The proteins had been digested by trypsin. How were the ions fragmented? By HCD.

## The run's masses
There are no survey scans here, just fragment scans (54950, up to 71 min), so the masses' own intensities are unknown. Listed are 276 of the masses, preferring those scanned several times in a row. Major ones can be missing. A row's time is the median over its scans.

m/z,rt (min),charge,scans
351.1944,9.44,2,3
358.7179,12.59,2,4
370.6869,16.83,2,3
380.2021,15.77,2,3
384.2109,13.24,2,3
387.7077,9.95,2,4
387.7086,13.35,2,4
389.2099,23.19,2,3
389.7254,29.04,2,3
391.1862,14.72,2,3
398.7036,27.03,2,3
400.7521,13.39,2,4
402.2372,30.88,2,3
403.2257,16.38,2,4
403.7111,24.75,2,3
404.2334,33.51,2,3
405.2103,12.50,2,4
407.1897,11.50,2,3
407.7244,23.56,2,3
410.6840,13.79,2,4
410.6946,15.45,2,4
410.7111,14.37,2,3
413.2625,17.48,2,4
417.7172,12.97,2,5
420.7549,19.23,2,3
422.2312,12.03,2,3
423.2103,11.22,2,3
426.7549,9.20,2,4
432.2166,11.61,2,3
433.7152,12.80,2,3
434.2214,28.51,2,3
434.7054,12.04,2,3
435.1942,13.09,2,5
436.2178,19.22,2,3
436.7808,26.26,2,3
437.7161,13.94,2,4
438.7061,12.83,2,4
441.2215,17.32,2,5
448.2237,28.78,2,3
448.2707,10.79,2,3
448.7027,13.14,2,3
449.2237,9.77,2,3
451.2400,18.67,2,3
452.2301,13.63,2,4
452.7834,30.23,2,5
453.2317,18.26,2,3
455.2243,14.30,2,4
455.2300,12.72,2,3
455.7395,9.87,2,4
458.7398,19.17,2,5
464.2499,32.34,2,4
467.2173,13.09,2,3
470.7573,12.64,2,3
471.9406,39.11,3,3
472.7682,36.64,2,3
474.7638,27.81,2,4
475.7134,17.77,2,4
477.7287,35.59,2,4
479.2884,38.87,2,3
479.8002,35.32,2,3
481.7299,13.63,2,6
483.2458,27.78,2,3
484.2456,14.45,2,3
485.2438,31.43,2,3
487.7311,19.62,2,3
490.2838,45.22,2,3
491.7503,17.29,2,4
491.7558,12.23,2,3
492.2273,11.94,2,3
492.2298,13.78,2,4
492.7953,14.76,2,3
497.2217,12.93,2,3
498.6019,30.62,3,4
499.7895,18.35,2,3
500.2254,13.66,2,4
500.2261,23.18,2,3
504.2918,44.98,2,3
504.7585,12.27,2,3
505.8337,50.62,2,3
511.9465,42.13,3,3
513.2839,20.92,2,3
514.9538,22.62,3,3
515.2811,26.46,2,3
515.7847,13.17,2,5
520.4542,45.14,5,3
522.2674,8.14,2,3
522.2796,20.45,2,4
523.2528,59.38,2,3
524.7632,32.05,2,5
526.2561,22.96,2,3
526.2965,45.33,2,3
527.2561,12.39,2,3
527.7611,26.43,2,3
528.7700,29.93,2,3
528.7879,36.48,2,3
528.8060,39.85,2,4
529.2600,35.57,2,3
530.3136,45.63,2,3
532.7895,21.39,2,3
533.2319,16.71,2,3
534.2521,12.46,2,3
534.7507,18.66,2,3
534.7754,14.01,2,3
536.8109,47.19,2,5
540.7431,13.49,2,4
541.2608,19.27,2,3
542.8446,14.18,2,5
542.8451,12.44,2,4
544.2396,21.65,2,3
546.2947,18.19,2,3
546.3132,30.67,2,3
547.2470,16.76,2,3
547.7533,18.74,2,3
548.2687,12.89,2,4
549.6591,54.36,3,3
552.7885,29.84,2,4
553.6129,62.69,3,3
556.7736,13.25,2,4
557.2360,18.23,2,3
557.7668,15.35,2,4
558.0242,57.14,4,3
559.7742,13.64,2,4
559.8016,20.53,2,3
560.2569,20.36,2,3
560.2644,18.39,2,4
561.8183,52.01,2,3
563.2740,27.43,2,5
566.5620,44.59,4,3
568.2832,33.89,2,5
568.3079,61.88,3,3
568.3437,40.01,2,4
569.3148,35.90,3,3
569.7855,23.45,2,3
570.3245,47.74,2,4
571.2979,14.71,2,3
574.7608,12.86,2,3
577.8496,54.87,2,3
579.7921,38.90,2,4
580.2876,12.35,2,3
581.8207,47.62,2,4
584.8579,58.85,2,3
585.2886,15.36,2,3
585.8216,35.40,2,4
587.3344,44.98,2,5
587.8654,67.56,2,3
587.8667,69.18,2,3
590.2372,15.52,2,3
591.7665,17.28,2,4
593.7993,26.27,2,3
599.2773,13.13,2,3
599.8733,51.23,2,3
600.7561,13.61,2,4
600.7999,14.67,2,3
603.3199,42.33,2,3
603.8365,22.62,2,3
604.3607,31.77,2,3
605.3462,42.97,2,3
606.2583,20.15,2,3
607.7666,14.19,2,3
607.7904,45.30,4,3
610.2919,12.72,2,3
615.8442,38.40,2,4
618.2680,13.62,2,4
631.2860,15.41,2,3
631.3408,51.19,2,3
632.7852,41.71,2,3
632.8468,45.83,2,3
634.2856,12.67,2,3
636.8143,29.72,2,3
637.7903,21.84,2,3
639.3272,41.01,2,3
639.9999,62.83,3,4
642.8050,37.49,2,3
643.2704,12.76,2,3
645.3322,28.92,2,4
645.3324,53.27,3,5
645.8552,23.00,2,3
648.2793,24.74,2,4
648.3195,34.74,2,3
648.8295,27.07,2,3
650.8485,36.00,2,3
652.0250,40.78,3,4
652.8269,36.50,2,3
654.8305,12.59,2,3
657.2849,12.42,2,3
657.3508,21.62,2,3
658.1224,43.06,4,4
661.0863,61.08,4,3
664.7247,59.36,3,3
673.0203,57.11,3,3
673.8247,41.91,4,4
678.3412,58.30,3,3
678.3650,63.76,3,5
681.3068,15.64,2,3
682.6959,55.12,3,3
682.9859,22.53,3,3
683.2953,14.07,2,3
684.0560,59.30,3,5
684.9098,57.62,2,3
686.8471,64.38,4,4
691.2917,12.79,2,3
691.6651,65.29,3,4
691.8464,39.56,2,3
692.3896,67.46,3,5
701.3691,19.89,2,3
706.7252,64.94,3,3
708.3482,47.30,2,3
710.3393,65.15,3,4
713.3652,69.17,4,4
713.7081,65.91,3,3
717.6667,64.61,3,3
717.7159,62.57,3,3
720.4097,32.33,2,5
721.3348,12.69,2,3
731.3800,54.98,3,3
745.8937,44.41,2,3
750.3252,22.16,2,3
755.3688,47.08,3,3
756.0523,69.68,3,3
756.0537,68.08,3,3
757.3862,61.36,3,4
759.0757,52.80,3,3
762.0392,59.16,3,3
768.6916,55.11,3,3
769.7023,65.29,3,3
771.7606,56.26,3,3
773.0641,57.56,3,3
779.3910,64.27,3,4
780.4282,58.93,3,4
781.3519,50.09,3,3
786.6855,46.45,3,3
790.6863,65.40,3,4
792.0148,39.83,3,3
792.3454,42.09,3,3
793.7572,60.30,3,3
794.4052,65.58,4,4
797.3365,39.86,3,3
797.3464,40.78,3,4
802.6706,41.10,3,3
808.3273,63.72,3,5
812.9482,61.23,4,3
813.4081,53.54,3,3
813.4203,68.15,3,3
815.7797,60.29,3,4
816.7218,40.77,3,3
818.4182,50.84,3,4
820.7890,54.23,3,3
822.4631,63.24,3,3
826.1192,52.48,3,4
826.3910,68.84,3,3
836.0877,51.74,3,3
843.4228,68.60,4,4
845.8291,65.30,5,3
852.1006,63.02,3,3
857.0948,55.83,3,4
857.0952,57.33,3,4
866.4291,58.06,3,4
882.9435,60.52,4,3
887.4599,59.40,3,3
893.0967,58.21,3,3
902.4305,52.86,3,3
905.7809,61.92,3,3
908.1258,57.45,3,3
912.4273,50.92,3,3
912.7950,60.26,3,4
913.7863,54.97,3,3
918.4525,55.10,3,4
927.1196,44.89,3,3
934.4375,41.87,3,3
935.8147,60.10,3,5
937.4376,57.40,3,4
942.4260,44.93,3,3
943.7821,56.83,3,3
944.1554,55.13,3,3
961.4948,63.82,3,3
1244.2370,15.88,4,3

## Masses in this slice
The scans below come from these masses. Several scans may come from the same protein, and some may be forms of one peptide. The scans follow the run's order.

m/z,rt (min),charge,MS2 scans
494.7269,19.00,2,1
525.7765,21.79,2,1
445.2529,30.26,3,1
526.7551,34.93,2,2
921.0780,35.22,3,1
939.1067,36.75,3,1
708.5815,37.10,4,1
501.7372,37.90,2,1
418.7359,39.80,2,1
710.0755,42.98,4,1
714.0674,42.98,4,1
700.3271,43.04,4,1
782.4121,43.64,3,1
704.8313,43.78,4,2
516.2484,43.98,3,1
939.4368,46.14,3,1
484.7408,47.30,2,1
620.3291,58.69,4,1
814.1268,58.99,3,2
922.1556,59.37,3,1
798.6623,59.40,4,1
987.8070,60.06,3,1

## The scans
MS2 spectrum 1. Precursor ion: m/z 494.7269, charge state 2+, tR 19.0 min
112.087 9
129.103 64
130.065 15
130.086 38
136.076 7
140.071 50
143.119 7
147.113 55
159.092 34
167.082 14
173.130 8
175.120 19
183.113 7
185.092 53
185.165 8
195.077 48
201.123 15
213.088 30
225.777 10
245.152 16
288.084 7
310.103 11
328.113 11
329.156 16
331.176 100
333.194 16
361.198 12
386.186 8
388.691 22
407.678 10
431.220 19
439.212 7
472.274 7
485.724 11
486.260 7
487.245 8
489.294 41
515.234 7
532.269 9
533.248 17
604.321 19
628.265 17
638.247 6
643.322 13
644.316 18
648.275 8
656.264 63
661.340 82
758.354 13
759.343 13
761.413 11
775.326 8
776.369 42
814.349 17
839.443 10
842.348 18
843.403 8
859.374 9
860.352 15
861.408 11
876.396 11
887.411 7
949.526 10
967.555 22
ID: [-17.0265]-QTDGDRWK
Match probability: 99%
Next best: none
Annotation:
| m/z | ion |
|---|---|
| 147.113 | y1+ +K |
| 333.194 | y2+ +W |
| 489.294 | y3+ +R |
| 604.321 | y4+ +D |
| 661.340 | y5+ +G |
| 331.176 | y5++ |
| 776.369 | y6+ +D |
| 388.691 | y6++ |
| 439.212 | y7++ +T |
| 213.088 | b2+ +[-17.0265]-QT |
| 328.113 | b3+ +D |
| 656.264 | b6+ +GDR |
| 842.348 | b7+ +W |
| 129.103 | y1-H2O+ |
| 130.086 | y1-NH3+ |
| 644.316 | y5-NH3+ |
| 758.354 | y6-H2O+ |
| 759.343 | y6-NH3+ |
| 195.077 | b2-H2O+ |
| 310.103 | b3-H2O+ |
| 185.092 | a2+ |
| 628.265 | a6+ |
| 814.349 | a7+ |
| 485.724 | parent-H2O++ |
| 288.084 | int. DGD |
| 329.156 | int. GDR |
| 515.234 | int. GDRW |
| 112.087 | immonium R-NH3 |
| 159.092 | immonium W |

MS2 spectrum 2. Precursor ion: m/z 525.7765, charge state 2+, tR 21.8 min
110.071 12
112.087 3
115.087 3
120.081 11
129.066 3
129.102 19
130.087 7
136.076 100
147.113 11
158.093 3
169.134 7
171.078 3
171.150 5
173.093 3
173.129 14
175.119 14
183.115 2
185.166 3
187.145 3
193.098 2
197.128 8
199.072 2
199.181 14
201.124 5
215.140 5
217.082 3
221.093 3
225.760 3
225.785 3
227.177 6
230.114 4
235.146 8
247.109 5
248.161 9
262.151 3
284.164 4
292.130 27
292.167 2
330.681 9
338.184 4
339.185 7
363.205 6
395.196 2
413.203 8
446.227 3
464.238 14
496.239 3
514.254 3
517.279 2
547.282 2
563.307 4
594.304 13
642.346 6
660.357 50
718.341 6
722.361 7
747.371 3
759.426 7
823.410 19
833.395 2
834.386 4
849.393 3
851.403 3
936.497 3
ID: AGYVPVSETK
Match probability: 99%
Next best: none
Annotation:
| m/z | ion |
|---|---|
| 147.113 | y1+ +K |
| 248.161 | y2+ +T |
| 464.238 | y4+ +SE |
| 563.307 | y5+ +V |
| 660.357 | y6+ +P |
| 330.681 | y6++ |
| 759.426 | y7+ +V |
| 129.066 | b2+ +AG |
| 292.130 | b3+ +Y |
| 129.102 | y1-H2O+ |
| 130.087 | y1-NH3+ |
| 446.227 | y4-H2O+ |
| 642.346 | y6-H2O+ |
| 169.134 | int. VP-CO |
| 193.098 | int. GY-CO |
| 197.128 | int. VP |
| 199.072 | int. SE-H2O |
| 217.082 | int. SE |
| 221.093 | int. GY |
| 413.203 | int. PVSE |
| 514.254 | int. PVSET |
| 136.076 | immonium Y |

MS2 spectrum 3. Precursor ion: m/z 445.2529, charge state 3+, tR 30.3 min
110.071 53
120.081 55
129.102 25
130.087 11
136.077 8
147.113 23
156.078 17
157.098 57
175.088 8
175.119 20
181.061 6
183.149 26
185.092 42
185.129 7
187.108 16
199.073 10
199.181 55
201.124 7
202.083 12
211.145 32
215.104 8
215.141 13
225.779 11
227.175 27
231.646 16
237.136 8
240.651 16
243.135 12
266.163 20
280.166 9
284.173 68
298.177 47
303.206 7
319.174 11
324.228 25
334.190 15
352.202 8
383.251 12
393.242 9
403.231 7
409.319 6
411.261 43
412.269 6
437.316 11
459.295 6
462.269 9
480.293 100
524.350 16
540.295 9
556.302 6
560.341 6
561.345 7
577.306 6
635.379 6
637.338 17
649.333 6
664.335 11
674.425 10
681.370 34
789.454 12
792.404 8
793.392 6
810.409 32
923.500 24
ID: SPLLLESNPVHK
Match probability: 99%
Next best: none
Annotation:
| m/z | ion |
|---|---|
| 147.113 | y1+ +K |
| 284.173 | y2+ +H |
| 480.293 | y4+ +PV |
| 240.651 | y4++ |
| 681.370 | y6+ +SN |
| 810.409 | y7+ +E |
| 923.500 | y8+ +L |
| 185.092 | b2+ +SP |
| 298.177 | b3+ +L |
| 411.261 | b4+ +L |
| 524.350 | b5+ +L |
| 129.102 | y1-H2O+ |
| 130.087 | y1-NH3+ |
| 266.163 | y2-H2O+ |
| 577.306 | y5-NH3+ |
| 792.404 | y7-H2O+ |
| 793.392 | y7-NH3+ |
| 280.166 | b3-H2O+ |
| 635.379 | b6-H2O+ |
| 157.098 | a2+ |
| 183.149 | int. PL-CO |
| 199.181 | int. LL-CO |
| 202.083 | int. SN |
| 211.145 | int. PL |
| 215.141 | int. LE-CO |
| 227.175 | int. LL |
| 237.136 | int. VH |
| 243.135 | int. LE |
| 324.228 | int. PLL |
| 334.190 | int. PVH |
| 437.316 | int. PLLL |
| 110.071 | immonium H |

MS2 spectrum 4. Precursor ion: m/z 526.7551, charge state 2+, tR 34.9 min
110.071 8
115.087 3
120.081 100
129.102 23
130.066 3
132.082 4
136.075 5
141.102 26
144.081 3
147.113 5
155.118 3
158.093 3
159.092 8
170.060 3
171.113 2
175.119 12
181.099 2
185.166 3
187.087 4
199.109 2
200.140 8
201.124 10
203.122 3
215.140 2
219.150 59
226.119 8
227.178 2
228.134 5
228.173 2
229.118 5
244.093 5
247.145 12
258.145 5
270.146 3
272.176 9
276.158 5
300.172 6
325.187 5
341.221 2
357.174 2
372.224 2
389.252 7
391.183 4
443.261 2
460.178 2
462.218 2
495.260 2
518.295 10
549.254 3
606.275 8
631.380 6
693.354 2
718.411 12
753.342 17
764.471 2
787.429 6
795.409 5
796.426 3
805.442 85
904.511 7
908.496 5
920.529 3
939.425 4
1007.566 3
ID: IWFGSADEK
Match probability: 99%
Next best: none
Annotation:
| m/z | ion |
|---|---|
| 147.113 | y1+ +K |
| 276.158 | y2+ +E |
| 391.183 | y3+ +D |
| 462.218 | y4+ +A |
| 549.254 | y5+ +S |
| 606.275 | y6+ +G |
| 753.342 | y7+ +F |
| 939.425 | y8+ +W |
| 300.172 | b2+ +IW |
| 129.102 | y1-H2O+ |
| 258.145 | y2-H2O+ |
| 272.176 | a2+ |
| 120.081 | immonium F |
| 159.092 | immonium W |

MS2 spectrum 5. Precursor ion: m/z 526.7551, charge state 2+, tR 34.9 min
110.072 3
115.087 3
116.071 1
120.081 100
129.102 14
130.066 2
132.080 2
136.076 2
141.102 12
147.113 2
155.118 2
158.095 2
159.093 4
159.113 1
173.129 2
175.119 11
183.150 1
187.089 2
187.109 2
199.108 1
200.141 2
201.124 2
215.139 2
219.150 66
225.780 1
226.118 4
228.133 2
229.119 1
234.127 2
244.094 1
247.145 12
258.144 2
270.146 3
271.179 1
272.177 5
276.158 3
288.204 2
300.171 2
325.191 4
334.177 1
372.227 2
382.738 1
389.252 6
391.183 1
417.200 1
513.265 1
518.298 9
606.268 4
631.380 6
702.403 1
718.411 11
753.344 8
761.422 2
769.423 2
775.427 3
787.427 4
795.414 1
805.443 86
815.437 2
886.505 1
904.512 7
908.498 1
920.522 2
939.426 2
Same precursor as scan 4 and at about the same time. The peaks in common include that scan's b2+, y1+, y2+, y3+, y7+ and y8+.
ID: IWFGSADEK
Match probability: 99%
Next best: none
Annotation:
| m/z | ion |
|---|---|
| 147.113 | y1+ +K |
| 276.158 | y2+ +E |
| 391.183 | y3+ +D |
| 753.344 | y7+ |
| 939.426 | y8+ +W |
| 300.171 | b2+ +IW |
| 129.102 | y1-H2O+ |
| 258.144 | y2-H2O+ |
| 272.177 | a2+ |
| 120.081 | immonium F |
| 159.093 | immonium W |

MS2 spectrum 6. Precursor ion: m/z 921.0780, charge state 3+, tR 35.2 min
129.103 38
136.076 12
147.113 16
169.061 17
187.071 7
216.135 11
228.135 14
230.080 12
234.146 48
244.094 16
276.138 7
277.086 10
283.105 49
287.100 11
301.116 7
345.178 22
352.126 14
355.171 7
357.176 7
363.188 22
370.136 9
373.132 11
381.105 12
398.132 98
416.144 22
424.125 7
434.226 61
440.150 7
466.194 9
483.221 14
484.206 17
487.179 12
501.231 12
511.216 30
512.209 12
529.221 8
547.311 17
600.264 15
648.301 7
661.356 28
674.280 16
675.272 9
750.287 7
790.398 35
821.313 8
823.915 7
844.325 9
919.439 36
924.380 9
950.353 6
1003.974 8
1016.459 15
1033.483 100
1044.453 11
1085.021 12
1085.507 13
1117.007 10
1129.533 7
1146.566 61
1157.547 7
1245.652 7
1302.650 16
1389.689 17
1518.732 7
ID: EGNDLYM[+15.9949]EM[+15.9949]KESGVINEENIAESK
Match probability: 99%
Next best: none
Annotation:
| m/z | ion |
|---|---|
| 147.113 | y1+ +K |
| 234.146 | y2+ +S |
| 363.188 | y3+ +E |
| 434.226 | y4+ +A |
| 547.311 | y5+ +I |
| 661.356 | y6+ +N |
| 790.398 | y7+ +E |
| 919.439 | y8+ +E |
| 1033.483 | y9+ +N |
| 1146.566 | y10+ +I |
| 1302.650 | y12+ +GV |
| 1389.689 | y13+ +S |
| 1518.732 | y14+ +E |
| 823.915 | y15++ +K |
| 1117.007 | y19++ |
| 187.071 | b2+ +EG |
| 301.116 | b3+ +N |
| 416.144 | b4+ +D |
| 529.221 | b5+ +L |
| 129.103 | y1-H2O+ |
| 216.135 | y2-H2O+ |
| 345.178 | y3-H2O+ |
| 1016.459 | y9-NH3+ |
| 1129.533 | y10-NH3+ |
| 169.061 | b2-H2O+ |
| 283.105 | b3-H2O+ |
| 398.132 | b4-H2O+ |
| 511.216 | b5-H2O+ |
| 674.280 | b6-H2O+ |
| 821.313 | b7-H2O+ |
| 950.353 | b8-H2O+ |
| 750.287 | b13-NH3++ |
| 501.231 | a5+ |
| 228.135 | int. IN |
| 230.080 | int. ND |
| 244.094 | int. NE |
| 276.138 | int. M[+15.9949]K |
| 277.086 | int. M[+15.9949]E |
| 287.100 | int. GND |
| 357.176 | int. INE |
| 424.125 | int. M[+15.9949]EM[+15.9949] |
| 440.150 | int. YM[+15.9949]E |
| 487.179 | int. NEEN |
| 136.076 | immonium Y |

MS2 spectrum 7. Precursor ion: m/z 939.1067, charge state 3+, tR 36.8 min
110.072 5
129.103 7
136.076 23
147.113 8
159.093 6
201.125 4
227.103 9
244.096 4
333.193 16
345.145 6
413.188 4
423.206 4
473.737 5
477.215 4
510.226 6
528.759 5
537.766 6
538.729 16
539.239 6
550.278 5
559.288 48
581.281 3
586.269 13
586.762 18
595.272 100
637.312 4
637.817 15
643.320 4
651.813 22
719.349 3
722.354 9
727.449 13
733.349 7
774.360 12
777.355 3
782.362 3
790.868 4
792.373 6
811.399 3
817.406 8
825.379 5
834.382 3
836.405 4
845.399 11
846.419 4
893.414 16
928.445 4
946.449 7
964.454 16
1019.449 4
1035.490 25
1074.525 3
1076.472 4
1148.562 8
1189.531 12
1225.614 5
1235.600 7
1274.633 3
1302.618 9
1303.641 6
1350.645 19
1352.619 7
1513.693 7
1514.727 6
ID: IGGANHSHATQDLYDSIAAGNYPEWK
Match probability: 99%
Next best: none
Annotation:
| m/z | ion |
|---|---|
| 147.113 | y1+ +K |
| 333.193 | y2+ +W |
| 559.288 | y4+ +PE |
| 722.354 | y5+ +Y |
| 836.405 | y6+ +N |
| 893.414 | y7+ +G |
| 964.454 | y8+ +A |
| 1035.490 | y9+ +A |
| 1148.562 | y10+ +I |
| 1235.600 | y11+ +S |
| 1350.645 | y12+ +D |
| 1513.693 | y13+ +Y |
| 550.278 | b6+ |
| 637.312 | b7+ +S |
| 774.360 | b8+ +H |
| 845.399 | b9+ +A |
| 423.206 | b9++ |
| 946.449 | b10+ +T |
| 473.737 | b10++ |
| 1074.525 | b11+ +Q |
| 537.766 | b11++ |
| 1189.531 | b12+ +D |
| 595.272 | b12++ |
| 1302.618 | b13+ +L |
| 651.813 | b13++ |
| 733.349 | b14++ +Y |
| 790.868 | b15++ +D |
| 834.382 | b16++ +S |
| 129.103 | y1-H2O+ |
| 928.445 | b10-H2O+ |
| 528.759 | b11-H2O++ |
| 586.269 | b12-H2O++ |
| 586.762 | b12-NH3++ |
| 825.379 | b16-H2O++ |
| 817.406 | a9+ |
| 1274.633 | a13+ |
| 201.125 | int. SI |
| 227.103 | int. PE |
| 110.072 | immonium H |
| 136.076 | immonium Y |
| 159.093 | immonium W |

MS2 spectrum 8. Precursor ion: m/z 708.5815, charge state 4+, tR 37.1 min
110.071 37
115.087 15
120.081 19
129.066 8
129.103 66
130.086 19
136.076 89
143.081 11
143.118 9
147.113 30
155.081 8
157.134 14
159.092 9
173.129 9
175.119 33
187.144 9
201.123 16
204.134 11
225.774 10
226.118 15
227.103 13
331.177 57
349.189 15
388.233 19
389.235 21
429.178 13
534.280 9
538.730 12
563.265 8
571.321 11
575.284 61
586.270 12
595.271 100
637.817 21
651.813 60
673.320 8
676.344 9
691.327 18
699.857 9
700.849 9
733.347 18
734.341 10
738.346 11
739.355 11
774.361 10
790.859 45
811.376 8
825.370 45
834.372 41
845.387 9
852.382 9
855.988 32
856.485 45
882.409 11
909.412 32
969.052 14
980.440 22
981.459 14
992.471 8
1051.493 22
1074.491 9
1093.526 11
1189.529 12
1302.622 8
Against scan 7, this peptide measures about 16.00 Da heavier. Recurring here: scan 7's b12+, b12++, b13+, b13++, b14++, b15++, b16++ and y1+. Shifted by that mass: scan 7's y2+ to 349.189, y4+ to 575.284, y5+ to 738.346, y7+ to 909.412, y8+ to 980.440.
ID: IGGANHSHATQDLYDSIAAGNYPEW[+15.9949]K
Match probability: 90%
Next best: none
Annotation:
| m/z | ion |
|---|---|
| 147.113 | y1+ +K |
| 349.189 | y2+ +W[+15.9949] |
| 575.284 | y4+ +PE |
| 738.346 | y5+ +Y |
| 852.382 | y6+ +N |
| 909.412 | y7+ +G |
| 980.440 | y8+ +A |
| 1051.493 | y9+ +A |
| 774.361 | b8+ |
| 845.387 | b9+ +A |
| 1074.491 | b11+ +TQ |
| 1189.529 | b12+ +D |
| 595.271 | b12++ |
| 1302.622 | b13+ +L |
| 651.813 | b13++ |
| 733.347 | b14++ +Y |
| 790.859 | b15++ +D |
| 834.372 | b16++ +S |
| 129.103 | y1-H2O+ |
| 130.086 | y1-NH3+ |
| 331.177 | y2-H2O+ |
| 586.270 | b12-H2O++ |
| 825.370 | b16-H2O++ |
| 882.409 | b17-NH3++ |
| 981.459 | b20-H2O++ |
| 143.118 | a2+ |
| 115.087 | int. AA-CO |
| 129.066 | int. GA |
| 143.081 | int. AA |
| 173.129 | int. SI-CO |
| 201.123 | int. SI |
| 227.103 | int. PE |
| 429.178 | int. PEW[+15.9949] |
| 110.071 | immonium H |
| 136.076 | immonium Y |
| 159.092 | immonium W |

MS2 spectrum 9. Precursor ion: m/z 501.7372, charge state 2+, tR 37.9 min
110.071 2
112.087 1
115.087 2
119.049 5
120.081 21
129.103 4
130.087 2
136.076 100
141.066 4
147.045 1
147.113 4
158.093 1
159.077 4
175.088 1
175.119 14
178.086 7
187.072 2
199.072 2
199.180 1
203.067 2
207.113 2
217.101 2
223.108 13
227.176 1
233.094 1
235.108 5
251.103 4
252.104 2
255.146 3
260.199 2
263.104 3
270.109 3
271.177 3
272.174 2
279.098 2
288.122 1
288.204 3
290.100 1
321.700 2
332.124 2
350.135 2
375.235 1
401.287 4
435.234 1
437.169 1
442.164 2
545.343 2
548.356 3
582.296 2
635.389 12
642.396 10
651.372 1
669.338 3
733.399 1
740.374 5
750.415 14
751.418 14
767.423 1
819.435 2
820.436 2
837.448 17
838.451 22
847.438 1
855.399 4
ID: FDASFYPR
Match probability: 99%
Next best: none
Annotation:
| m/z | ion |
|---|---|
| 175.119 | y1+ +R |
| 272.174 | y2+ +P |
| 435.234 | y3+ +Y |
| 582.296 | y4+ +F |
| 669.338 | y5+ +S |
| 740.374 | y6+ +A |
| 855.399 | y7+ +D |
| 263.104 | b2+ +FD |
| 158.093 | y1-NH3+ |
| 255.146 | y2-NH3+ |
| 235.108 | a2+ |
| 141.066 | int. AS-H2O |
| 159.077 | int. AS |
| 187.072 | int. DA |
| 112.087 | immonium R-NH3 |
| 120.081 | immonium F |
| 136.076 | immonium Y |

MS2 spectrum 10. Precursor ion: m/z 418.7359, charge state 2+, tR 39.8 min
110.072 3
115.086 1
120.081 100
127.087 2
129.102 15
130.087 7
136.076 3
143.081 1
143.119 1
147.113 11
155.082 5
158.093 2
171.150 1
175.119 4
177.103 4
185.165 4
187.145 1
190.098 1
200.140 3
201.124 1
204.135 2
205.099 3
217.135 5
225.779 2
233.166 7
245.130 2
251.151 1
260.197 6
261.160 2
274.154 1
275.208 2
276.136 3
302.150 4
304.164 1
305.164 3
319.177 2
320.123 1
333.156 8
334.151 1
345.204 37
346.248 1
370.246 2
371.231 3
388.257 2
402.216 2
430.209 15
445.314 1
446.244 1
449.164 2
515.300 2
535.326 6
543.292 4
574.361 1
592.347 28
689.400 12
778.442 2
ID: FPGFQIK
Match probability: 99%
Next best: none
Annotation:
| m/z | ion |
|---|---|
| 147.113 | y1+ +K |
| 260.197 | y2+ +I |
| 388.257 | y3+ +Q |
| 535.326 | y4+ +F |
| 592.347 | y5+ +G |
| 689.400 | y6+ +P |
| 345.204 | y6++ |
| 245.130 | b2+ +FP |
| 302.150 | b3+ +G |
| 129.102 | y1-H2O+ |
| 130.087 | y1-NH3+ |
| 370.246 | y3-H2O+ |
| 371.231 | y3-NH3+ |
| 217.135 | a2+ |
| 274.154 | a3+ |
| 127.087 | int. PG-CO |
| 155.082 | int. PG |
| 177.103 | int. GF-CO |
| 205.099 | int. GF |
| 276.136 | int. FQ |
| 333.156 | int. GFQ |
| 430.209 | int. PGFQ |
| 446.244 | int. GFQI |
| 543.292 | int. PGFQI |
| 120.081 | immonium F |

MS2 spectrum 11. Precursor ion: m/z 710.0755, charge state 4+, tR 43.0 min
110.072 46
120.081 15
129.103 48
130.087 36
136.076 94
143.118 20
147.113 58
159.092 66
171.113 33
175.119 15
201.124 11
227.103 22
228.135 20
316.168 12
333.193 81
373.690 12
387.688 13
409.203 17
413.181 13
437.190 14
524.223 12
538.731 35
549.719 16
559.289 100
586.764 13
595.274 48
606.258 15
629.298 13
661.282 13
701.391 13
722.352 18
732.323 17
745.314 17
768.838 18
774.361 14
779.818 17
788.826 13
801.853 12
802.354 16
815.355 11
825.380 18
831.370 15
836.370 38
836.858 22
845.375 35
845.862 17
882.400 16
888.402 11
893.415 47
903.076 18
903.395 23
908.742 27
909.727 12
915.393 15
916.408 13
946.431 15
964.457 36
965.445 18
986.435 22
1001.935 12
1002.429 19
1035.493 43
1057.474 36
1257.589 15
ID: unassigned

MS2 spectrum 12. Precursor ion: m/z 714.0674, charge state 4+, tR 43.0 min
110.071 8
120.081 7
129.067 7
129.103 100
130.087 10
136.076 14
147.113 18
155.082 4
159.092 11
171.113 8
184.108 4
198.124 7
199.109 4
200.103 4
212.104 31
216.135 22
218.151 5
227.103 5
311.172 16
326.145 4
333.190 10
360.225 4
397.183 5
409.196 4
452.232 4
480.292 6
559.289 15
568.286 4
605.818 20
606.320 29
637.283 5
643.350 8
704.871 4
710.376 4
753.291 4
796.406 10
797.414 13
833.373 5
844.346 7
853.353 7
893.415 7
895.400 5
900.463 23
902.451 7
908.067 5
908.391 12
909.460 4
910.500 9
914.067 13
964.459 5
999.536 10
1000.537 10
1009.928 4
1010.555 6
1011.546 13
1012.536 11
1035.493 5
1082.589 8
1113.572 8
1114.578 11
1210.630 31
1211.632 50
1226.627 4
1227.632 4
ID: IGGANHSHATQDLYDSIAAGNYPEWK and a calcium ion in place of two protons (+37.947 Da), position not fixed by the fragments
Match probability: 40%
Next best: none of these (prob. 60%)
Annotation:
| m/z | ion |
|---|---|
| 147.113 | y1+ +K |
| 333.190 | y2+ +W |
| 559.289 | y4+ +PE |
| 893.415 | y7+ +GNY |
| 964.459 | y8+ +A |
| 1035.493 | y9+ +A |
| 914.067 | y25+++ |
| 171.113 | b2+ +IG |
| 397.183 | b12+++ |
| 853.353 | b16++ |
| 129.103 | y1-H2O+ |
| 130.087 | y1-NH3+ |
| 844.346 | b16-H2O++ |
| 110.071 | immonium H |
| 136.076 | immonium Y |
| 159.092 | immonium W |

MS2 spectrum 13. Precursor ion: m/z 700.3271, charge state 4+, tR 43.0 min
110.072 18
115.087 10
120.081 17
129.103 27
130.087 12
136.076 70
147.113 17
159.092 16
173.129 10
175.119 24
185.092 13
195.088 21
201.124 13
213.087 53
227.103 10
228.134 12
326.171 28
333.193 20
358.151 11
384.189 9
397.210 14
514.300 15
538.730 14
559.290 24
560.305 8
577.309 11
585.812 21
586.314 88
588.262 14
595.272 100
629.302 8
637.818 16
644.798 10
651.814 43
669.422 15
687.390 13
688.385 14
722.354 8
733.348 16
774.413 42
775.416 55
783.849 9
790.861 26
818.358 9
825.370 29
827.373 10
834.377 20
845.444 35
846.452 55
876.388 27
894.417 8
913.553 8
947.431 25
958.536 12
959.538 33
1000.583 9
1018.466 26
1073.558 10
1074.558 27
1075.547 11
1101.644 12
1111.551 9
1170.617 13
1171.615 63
Compared with scan 7, the neutral mass is about 17.02 Da lighter. Shared peaks include that scan's b13++, b14++, b15++, b16++, y1+, y2+, y4+ and y5+. Shifted by that mass: scan 7's y7+ to 876.388, y8+ to 947.431, y9+ to 1018.466.
ID: IGGANHSHATQDLYDSIAAGN[-17.0265]YPEWK
Match probability: 75%
Next best: none of these (prob. 25%)
Annotation:
| m/z | ion |
|---|---|
| 147.113 | y1+ +K |
| 333.193 | y2+ +W |
| 559.290 | y4+ +PE |
| 722.354 | y5+ +Y |
| 876.388 | y7+ +GN[-17.0265] |
| 947.431 | y8+ +A |
| 1018.466 | y9+ +A |
| 228.134 | b3+ +IGG |
| 595.272 | b12++ |
| 651.814 | b13++ +L |
| 733.348 | b14++ +Y |
| 790.861 | b15++ +D |
| 834.377 | b16++ +S |
| 129.103 | y1-H2O+ |
| 130.087 | y1-NH3+ |
| 825.370 | b16-H2O++ |
| 110.072 | immonium H |
| 136.076 | immonium Y |
| 159.092 | immonium W |

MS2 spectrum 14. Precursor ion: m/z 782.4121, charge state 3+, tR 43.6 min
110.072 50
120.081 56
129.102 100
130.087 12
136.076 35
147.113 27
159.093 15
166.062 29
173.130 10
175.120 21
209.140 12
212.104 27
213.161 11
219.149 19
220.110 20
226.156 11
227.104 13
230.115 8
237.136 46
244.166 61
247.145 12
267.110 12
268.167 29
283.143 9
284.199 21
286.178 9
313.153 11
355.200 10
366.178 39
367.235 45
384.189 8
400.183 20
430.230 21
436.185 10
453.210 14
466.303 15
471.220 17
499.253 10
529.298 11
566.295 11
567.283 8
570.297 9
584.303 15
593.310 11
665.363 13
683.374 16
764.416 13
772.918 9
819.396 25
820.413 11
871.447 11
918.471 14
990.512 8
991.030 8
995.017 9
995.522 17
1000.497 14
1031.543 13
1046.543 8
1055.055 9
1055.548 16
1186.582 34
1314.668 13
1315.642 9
ID: VHELGGPEVLKWEDVQVGEPK
Match probability: 99%
Next best: none
Annotation:
| m/z | ion |
|---|---|
| 147.113 | y1+ +K |
| 244.166 | y2+ +P |
| 430.230 | y4+ +GE |
| 529.298 | y5+ +V |
| 871.447 | y8+ +DVQ |
| 1000.497 | y9+ +E |
| 1186.582 | y10+ +W |
| 1314.668 | y11+ +K |
| 990.512 | y18++ |
| 1055.055 | y19++ +E |
| 237.136 | b2+ +VH |
| 366.178 | b3+ +E |
| 593.310 | b6+ +LGG |
| 819.396 | b8+ +PE |
| 918.471 | b9+ +V |
| 1031.543 | b10+ +L |
| 129.102 | y1-H2O+ |
| 130.087 | y1-NH3+ |
| 226.156 | y2-H2O+ |
| 355.200 | y3-H2O+ |
| 1046.543 | y19-NH3++ |
| 209.140 | a2+ |
| 212.104 | int. GGP |
| 110.072 | immonium H |
| 159.093 | immonium W |
| 1055.548 | y19++ isotope |

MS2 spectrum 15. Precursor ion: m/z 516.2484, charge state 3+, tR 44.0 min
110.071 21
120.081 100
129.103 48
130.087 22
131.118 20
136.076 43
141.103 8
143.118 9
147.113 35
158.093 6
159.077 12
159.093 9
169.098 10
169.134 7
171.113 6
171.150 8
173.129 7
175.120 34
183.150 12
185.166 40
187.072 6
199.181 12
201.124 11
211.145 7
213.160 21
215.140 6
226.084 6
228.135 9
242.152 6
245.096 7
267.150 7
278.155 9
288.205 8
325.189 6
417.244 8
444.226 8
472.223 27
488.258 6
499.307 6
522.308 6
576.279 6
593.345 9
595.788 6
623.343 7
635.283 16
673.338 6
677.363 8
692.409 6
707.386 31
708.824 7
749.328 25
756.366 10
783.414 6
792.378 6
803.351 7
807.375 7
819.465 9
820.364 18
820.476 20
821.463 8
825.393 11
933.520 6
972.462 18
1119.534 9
ID: LQDAFFFRDEMK
Match probability: 95%
Next best: none
Annotation:
| m/z | ion |
|---|---|
| 147.113 | y1+ +K |
| 278.155 | y2+ +M |
| 825.393 | y6+ |
| 972.462 | y7+ +F |
| 1119.534 | y8+ +F |
| 595.788 | y9++ +A |
| 242.152 | b2+ +LQ |
| 129.103 | y1-H2O+ |
| 130.087 | y1-NH3+ |
| 708.824 | y11-NH3++ |
| 120.081 | immonium F |

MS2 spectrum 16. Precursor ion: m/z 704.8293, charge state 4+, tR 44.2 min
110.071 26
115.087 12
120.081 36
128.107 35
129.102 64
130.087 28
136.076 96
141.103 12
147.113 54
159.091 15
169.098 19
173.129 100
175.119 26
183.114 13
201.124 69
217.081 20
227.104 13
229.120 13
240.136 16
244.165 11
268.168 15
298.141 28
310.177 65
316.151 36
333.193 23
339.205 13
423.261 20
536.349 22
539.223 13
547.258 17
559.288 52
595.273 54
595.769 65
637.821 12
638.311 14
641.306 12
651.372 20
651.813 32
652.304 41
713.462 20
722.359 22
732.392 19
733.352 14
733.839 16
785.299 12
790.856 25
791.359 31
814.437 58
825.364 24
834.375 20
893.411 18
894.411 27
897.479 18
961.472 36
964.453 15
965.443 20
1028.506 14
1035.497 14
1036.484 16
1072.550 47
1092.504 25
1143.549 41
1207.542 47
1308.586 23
ID: IGGANHSHATQDLYDSIAAGNYPEWK selected as M+1
Match probability: 45%
Next best: IGGANHSHATQDLYDSIAAGN[+0.9840]YPEWK (prob. 30%); IGGAN[+0.9840]HSHATQDLYDSIAAGNYPEWK (prob. 5%); none of these (prob. 20%)
Annotation under the best match:
| m/z | ion |
|---|---|
| 147.113 | y1+ +K |
| 333.193 | y2+ +W |
| 559.288 | y4+ +PE |
| 722.359 | y5+ +Y |
| 893.411 | y7+ +GN |
| 964.453 | y8+ +A |
| 1035.497 | y9+ +A |
| 316.151 | b10+++ |
| 595.273 | b12++ +QD |
| 651.813 | b13++ +L |
| 733.352 | b14++ +Y |
| 790.856 | b15++ +D |
| 834.375 | b16++ +S |
| 129.102 | y1-H2O+ |
| 130.087 | y1-NH3+ |
| 825.364 | b16-H2O++ |
| 110.071 | immonium H |
| 136.076 | immonium Y |
| 159.091 | immonium W |
| 595.769 | b12++ isotope |
| 791.359 | b15++ isotope |
| 894.411 | y7+ isotope |

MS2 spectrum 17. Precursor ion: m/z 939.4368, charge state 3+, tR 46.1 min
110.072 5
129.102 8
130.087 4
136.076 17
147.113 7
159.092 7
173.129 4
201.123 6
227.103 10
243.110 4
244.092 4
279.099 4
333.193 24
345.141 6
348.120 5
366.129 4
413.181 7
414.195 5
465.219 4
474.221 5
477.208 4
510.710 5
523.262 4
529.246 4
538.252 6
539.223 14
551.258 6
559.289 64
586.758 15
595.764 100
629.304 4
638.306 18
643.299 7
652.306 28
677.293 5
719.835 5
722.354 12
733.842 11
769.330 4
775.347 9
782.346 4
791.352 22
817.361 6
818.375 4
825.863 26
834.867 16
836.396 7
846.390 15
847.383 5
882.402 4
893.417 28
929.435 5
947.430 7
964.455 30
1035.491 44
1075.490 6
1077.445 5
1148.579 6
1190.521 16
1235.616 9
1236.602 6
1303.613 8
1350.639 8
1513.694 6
Relative to scan 7, this peptide measures about 0.99 Da heavier. Shared peaks include that scan's y6+, y7+, y8+, y9+, y10+, y11+, y12+ and y13+. Moved by the same mass, divided by the ion's charge: scan 7's b6+ to 551.258, b8+ to 775.347, b9+ to 846.390, b10+ to 947.430, b10++ to 474.221.
ID: IGGAN[+0.9840]HSHATQDLYDSIAAGNYPEWK
Match probability: 90%
Next best: none
Annotation:
| m/z | ion |
|---|---|
| 147.113 | y1+ +K |
| 333.193 | y2+ +W |
| 559.289 | y4+ +PE |
| 722.354 | y5+ +Y |
| 836.396 | y6+ +N |
| 893.417 | y7+ +G |
| 964.455 | y8+ +A |
| 1035.491 | y9+ +A |
| 1148.579 | y10+ +I |
| 1235.616 | y11+ +S |
| 1350.639 | y12+ +D |
| 1513.694 | y13+ +Y |
| 414.195 | b5+ |
| 551.258 | b6+ +H |
| 775.347 | b8+ +SH |
| 846.390 | b9+ +A |
| 947.430 | b10+ +T |
| 474.221 | b10++ |
| 1075.490 | b11+ +Q |
| 538.252 | b11++ |
| 1190.521 | b12+ +D |
| 595.764 | b12++ |
| 1303.613 | b13+ +L |
| 652.306 | b13++ |
| 733.842 | b14++ +Y |
| 791.352 | b15++ +D |
| 834.867 | b16++ +S |
| 129.102 | y1-H2O+ |
| 130.087 | y1-NH3+ |
| 929.435 | b10-H2O+ |
| 465.219 | b10-H2O++ |
| 529.246 | b11-H2O++ |
| 586.758 | b12-H2O++ |
| 643.299 | b13-H2O++ |
| 782.346 | b15-H2O++ |
| 825.863 | b16-H2O++ |
| 882.402 | b17-H2O++ |
| 523.262 | a6+ |
| 173.129 | int. SI-CO |
| 201.123 | int. SI |
| 227.103 | int. PE |
| 243.110 | int. AGN |
| 244.092 | int. QD |
| 279.099 | int. YD |
| 345.141 | int. TQD |
| 348.120 | int. YDS-H2O |
| 366.129 | int. YDS |
| 413.181 | int. PEW |
| 110.072 | immonium H |
| 136.076 | immonium Y |
| 159.092 | immonium W |

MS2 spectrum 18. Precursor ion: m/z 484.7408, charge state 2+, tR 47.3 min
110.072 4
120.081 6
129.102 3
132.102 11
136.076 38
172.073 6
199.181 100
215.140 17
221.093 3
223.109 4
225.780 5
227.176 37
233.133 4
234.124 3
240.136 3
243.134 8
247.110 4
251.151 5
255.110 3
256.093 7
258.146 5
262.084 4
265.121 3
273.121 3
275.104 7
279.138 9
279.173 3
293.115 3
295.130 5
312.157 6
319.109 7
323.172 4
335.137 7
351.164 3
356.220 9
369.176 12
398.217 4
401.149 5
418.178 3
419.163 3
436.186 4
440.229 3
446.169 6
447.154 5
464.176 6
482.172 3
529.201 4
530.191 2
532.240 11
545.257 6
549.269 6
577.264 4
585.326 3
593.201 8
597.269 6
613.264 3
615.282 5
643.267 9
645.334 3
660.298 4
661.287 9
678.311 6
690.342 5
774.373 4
ID: LLEYGNM[+15.9949]L
Match probability: 90%
Next best: none
Annotation:
| m/z | ion |
|---|---|
| 132.102 | y1+ +L |
| 279.138 | y2+ +M[+15.9949] |
| 613.264 | y5+ +YGN |
| 227.176 | b2+ +LL |
| 356.220 | b3+ +E |
| 690.342 | b6+ +YGN |
| 215.140 | y2-CH4SO+ |
| 549.269 | y5-CH4SO+ |
| 678.311 | y6-CH4SO+ |
| 199.181 | a2+ |
| 172.073 | int. GN |
| 221.093 | int. YG |
| 243.134 | int. LE |
| 262.084 | int. NM[+15.9949] |
| 265.121 | int. EY-CO |
| 275.104 | int. EY-H2O |
| 293.115 | int. EY |
| 319.109 | int. GNM[+15.9949] |
| 335.137 | int. YGN |
| 464.176 | int. EYGN |
| 482.172 | int. YGNM[+15.9949] |
| 136.076 | immonium Y |

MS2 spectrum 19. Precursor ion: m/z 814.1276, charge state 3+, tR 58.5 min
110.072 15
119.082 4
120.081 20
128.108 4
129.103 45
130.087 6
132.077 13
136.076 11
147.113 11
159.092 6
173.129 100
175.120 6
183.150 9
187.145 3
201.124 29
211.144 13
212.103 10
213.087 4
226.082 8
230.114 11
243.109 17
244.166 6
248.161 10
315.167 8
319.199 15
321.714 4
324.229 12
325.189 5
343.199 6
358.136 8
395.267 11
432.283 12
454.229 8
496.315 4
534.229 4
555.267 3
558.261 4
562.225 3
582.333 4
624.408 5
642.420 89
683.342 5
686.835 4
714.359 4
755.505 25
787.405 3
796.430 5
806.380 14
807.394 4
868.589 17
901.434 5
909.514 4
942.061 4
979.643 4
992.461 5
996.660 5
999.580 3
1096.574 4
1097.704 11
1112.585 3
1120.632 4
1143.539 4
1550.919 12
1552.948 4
ID: TVNQDGFKPNLETQLIPLLATK
Match probability: 90%
Next best: none
Annotation:
| m/z | ion |
|---|---|
| 147.113 | y1+ +K |
| 248.161 | y2+ +T |
| 319.199 | y3+ +A |
| 432.283 | y4+ +L |
| 642.420 | y6+ +PL |
| 321.714 | y6++ |
| 755.505 | y7+ +I |
| 868.589 | y8+ +L |
| 1097.704 | y10+ +TQ |
| 1550.919 | y14+ |
| 942.061 | y17++ +GFK |
| 999.580 | y18++ +D |
| 1120.632 | y20++ +NQ |
| 201.124 | b2+ +TV |
| 315.167 | b3+ +N |
| 129.103 | y1-H2O+ |
| 130.087 | y1-NH3+ |
| 624.408 | y6-H2O+ |
| 173.129 | a2+ |
| 183.150 | int. IP-CO |
| 211.144 | int. IP |
| 212.103 | int. PN |
| 230.114 | int. TQ |
| 243.109 | int. NQ |
| 324.229 | int. LIP |
| 325.189 | int. PNL |
| 343.199 | int. TQL |
| 358.136 | int. NQD |
| 395.267 | int. PLLA |
| 454.229 | int. PNLE |
| 496.315 | int. PLLAT |
| 683.342 | int. PNLETQ |
| 120.081 | immonium F |

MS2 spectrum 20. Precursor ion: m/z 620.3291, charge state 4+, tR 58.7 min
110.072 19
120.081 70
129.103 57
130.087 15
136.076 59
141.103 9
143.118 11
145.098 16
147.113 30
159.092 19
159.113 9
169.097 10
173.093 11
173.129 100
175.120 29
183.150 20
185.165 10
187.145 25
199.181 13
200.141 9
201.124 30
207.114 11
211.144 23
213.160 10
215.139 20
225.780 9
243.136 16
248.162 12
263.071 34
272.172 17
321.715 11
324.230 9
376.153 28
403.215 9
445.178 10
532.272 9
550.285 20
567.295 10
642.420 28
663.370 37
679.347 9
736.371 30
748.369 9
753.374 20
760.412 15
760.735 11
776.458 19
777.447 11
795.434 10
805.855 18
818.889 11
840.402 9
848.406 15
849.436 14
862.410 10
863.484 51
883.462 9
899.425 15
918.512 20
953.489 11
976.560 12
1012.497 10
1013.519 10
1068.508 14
ID: TVNQDGFKPNLETQLIPLLATK and a potassium ion in place of a proton (+37.956 Da), position not fixed by the fragments
Match probability: 40%
Next best: none of these (prob. 60%)
Annotation:
| m/z | ion |
|---|---|
| 147.113 | y1+ +K |
| 248.162 | y2+ +T |
| 642.420 | y6+ |
| 321.715 | y6++ |
| 201.124 | b2+ +TV |
| 862.410 | b15++ |
| 129.103 | y1-H2O+ |
| 130.087 | y1-NH3+ |
| 173.129 | a2+ |
| 324.230 | int. LIP |
| 120.081 | immonium F |

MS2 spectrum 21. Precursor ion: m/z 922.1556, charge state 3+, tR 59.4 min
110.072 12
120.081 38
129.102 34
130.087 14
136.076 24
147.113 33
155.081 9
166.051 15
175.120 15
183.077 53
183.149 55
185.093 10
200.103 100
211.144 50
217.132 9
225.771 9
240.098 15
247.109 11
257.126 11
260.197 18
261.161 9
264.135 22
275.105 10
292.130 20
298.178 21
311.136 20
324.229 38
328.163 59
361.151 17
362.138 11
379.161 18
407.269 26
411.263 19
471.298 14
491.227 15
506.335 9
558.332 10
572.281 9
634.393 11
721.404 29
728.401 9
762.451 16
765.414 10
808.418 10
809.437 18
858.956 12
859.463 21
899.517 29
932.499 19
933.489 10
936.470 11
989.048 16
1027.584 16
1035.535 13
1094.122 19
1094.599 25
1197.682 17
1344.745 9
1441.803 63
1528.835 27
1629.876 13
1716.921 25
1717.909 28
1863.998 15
ID: AQQYSPILFSTSPFGLQHQQVFLK
Match probability: 99%
Next best: none
Annotation:
| m/z | ion |
|---|---|
| 147.113 | y1+ +K |
| 260.197 | y2+ +L |
| 407.269 | y3+ +F |
| 506.335 | y4+ +V |
| 634.393 | y5+ +Q |
| 762.451 | y6+ +Q |
| 899.517 | y7+ +H |
| 1027.584 | y8+ +Q |
| 1197.682 | y10+ +GL |
| 1344.745 | y11+ +F |
| 1441.803 | y12+ +P |
| 721.404 | y12++ |
| 1528.835 | y13+ +S |
| 1629.876 | y14+ +T |
| 1716.921 | y15+ +S |
| 858.956 | y15++ |
| 1863.998 | y16+ +F |
| 932.499 | y16++ |
| 989.048 | y17++ +L |
| 1094.122 | y19++ +PI |
| 200.103 | b2+ +AQ |
| 328.163 | b3+ +Q |
| 491.227 | b4+ +Y |
| 129.102 | y1-H2O+ |
| 130.087 | y1-NH3+ |
| 183.077 | b2-NH3+ |
| 311.136 | b3-NH3+ |
| 183.149 | int. PI-CO |
| 185.093 | int. SP |
| 211.144 | int. PI |
| 257.126 | int. QQ |
| 261.161 | int. LF |
| 264.135 | int. QY-CO |
| 292.130 | int. QY |
| 298.178 | int. SPI |
| 324.229 | int. PIL |
| 361.151 | int. QYS-H2O |
| 379.161 | int. QYS |
| 411.263 | int. SPIL |
| 471.298 | int. PILF |
| 558.332 | int. PILFS |
| 110.072 | immonium H |
| 120.081 | immonium F |
| 136.076 | immonium Y |
| 859.463 | y15++ isotope |
| 1717.909 | y15+ isotope |

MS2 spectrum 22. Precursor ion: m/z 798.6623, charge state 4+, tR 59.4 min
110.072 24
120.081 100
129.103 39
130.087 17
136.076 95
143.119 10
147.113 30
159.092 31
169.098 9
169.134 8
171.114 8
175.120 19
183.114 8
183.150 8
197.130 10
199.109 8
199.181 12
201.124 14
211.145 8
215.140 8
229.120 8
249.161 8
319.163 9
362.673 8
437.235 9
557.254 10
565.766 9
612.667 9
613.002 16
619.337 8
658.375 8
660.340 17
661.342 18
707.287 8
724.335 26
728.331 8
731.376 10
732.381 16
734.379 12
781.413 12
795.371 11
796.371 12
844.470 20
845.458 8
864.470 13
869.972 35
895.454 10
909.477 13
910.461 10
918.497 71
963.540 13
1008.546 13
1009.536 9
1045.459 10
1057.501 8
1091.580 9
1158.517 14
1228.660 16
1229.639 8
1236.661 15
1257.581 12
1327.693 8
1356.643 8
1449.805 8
ID: WGSNAFHNMLVVPPGSGIVHQVNLEYLGR
Match probability: 90%
Next best: none
Annotation:
| m/z | ion |
|---|---|
| 175.120 | y1+ +R |
| 319.163 | y5++ |
| 864.470 | y7+ +NL |
| 963.540 | y8+ +V |
| 1091.580 | y9+ +Q |
| 1228.660 | y10+ +H |
| 1327.693 | y11+ +V |
| 869.972 | y16++ |
| 918.497 | y17++ +P |
| 612.667 | y17+++ |
| 1158.517 | b10+ |
| 1257.581 | b11+ +V |
| 1356.643 | b12+ +V |
| 895.454 | b25+++ |
| 909.477 | y17-H2O++ |
| 1008.546 | y19-H2O++ |
| 143.119 | int. GI-CO |
| 169.134 | int. VP-CO |
| 171.114 | int. GI |
| 197.130 | int. VP |
| 110.072 | immonium H |
| 120.081 | immonium F |
| 136.076 | immonium Y |
| 159.092 | immonium W |
| 613.002 | y17+++ isotope |

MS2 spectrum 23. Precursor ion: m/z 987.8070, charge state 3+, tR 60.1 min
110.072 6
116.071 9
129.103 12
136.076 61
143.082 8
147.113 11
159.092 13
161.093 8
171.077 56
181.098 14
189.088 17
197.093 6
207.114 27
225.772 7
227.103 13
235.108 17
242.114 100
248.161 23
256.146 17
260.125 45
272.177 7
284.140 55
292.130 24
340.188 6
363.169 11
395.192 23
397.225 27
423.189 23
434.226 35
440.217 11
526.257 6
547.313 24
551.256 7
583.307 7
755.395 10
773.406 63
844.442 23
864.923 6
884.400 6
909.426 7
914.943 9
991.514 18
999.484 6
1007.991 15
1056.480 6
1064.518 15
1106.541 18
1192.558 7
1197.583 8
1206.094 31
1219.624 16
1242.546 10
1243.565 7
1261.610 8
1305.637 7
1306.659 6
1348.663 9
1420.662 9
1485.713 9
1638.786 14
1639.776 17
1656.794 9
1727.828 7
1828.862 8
ID: STAYQPWIWTAGNHEIDFAPEIGETK
Match probability: 50%
Next best: STAYQPWIWTAGNHELDFAPEIGETK (prob. 50%)
Annotation under the best match:
| m/z | ion |
|---|---|
| 147.113 | y1+ +K |
| 248.161 | y2+ +T |
| 434.226 | y4+ +GE |
| 547.313 | y5+ +I |
| 773.406 | y7+ +PE |
| 844.442 | y8+ +A |
| 991.514 | y9+ +F |
| 1106.541 | y10+ +D |
| 1219.624 | y11+ +I |
| 1348.663 | y12+ +E |
| 1656.794 | y15+ +GNH |
| 1727.828 | y16+ +A |
| 1828.862 | y17+ +T |
| 914.943 | y17++ |
| 1007.991 | y18++ +W |
| 1064.518 | y19++ +I |
| 1206.094 | y21++ +PW |
| 189.088 | b2+ +ST |
| 260.125 | b3+ +A |
| 423.189 | b4+ +Y |
| 1305.637 | b11+ |
| 129.103 | y1-H2O+ |
| 116.071 | y2-NH3++ |
| 755.395 | y7-H2O+ |
| 1638.786 | y15-H2O+ |
| 1639.776 | y15-NH3+ |
| 1197.583 | y21-NH3++ |
| 1261.610 | y22-NH3++ |
| 171.077 | b2-H2O+ |
| 242.114 | b3-H2O+ |
| 161.093 | a2+ |
| 395.192 | a4+ |
| 207.114 | int. AY-CO |
| 227.103 | int. PE |
| 235.108 | int. AY |
| 256.146 | int. PW-CO |
| 284.140 | int. PW |
| 292.130 | int. YQ |
| 340.188 | int. PEI |
| 363.169 | int. AYQ |
| 397.225 | int. PWI |
| 526.257 | int. PEIGE |
| 583.307 | int. PWIW |
| 110.072 | immonium H |
| 136.076 | immonium Y |
| 159.092 | immonium W |

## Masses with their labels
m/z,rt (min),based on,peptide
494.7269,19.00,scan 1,[-17.0265]-QTDGDRWK
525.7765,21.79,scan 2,AGYVPVSETK
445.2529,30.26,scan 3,SPLLLESNPVHK
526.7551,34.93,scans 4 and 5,IWFGSADEK
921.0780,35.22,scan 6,EGNDLYM[+15.9949]EM[+15.9949]KESGVINEENIAESK
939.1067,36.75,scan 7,IGGANHSHATQDLYDSIAAGNYPEWK
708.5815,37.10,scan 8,IGGANHSHATQDLYDSIAAGNYPEW[+15.9949]K
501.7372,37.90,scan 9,FDASFYPR
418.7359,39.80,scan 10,FPGFQIK
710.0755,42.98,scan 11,unassigned
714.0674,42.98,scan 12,"IGGANHSHATQDLYDSIAAGNYPEWK, carrying a calcium ion in place of two protons (+37.947 Da) at an undetermined site (only a guess)"
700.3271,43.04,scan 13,IGGANHSHATQDLYDSIAAGN[-17.0265]YPEWK (uncertain)
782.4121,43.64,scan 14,VHELGGPEVLKWEDVQVGEPK
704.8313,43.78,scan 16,IGGANHSHATQDLYDSIAAGNYPEWK selected as M+1 (only a guess)
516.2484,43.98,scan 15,LQDAFFFRDEMK
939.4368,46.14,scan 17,IGGAN[+0.9840]HSHATQDLYDSIAAGNYPEWK
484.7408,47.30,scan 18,LLEYGNM[+15.9949]L
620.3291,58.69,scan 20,"TVNQDGFKPNLETQLIPLLATK and a potassium ion in place of a proton (+37.956 Da), position not fixed by the fragments (only a guess)"
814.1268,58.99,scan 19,TVNQDGFKPNLETQLIPLLATK
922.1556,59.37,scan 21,AQQYSPILFSTSPFGLQHQQVFLK
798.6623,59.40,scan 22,WGSNAFHNMLVVPPGSGIVHQVNLEYLGR
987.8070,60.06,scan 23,STAYQPWIWTAGNHEIDFAPEIGETK (I or L uncertain)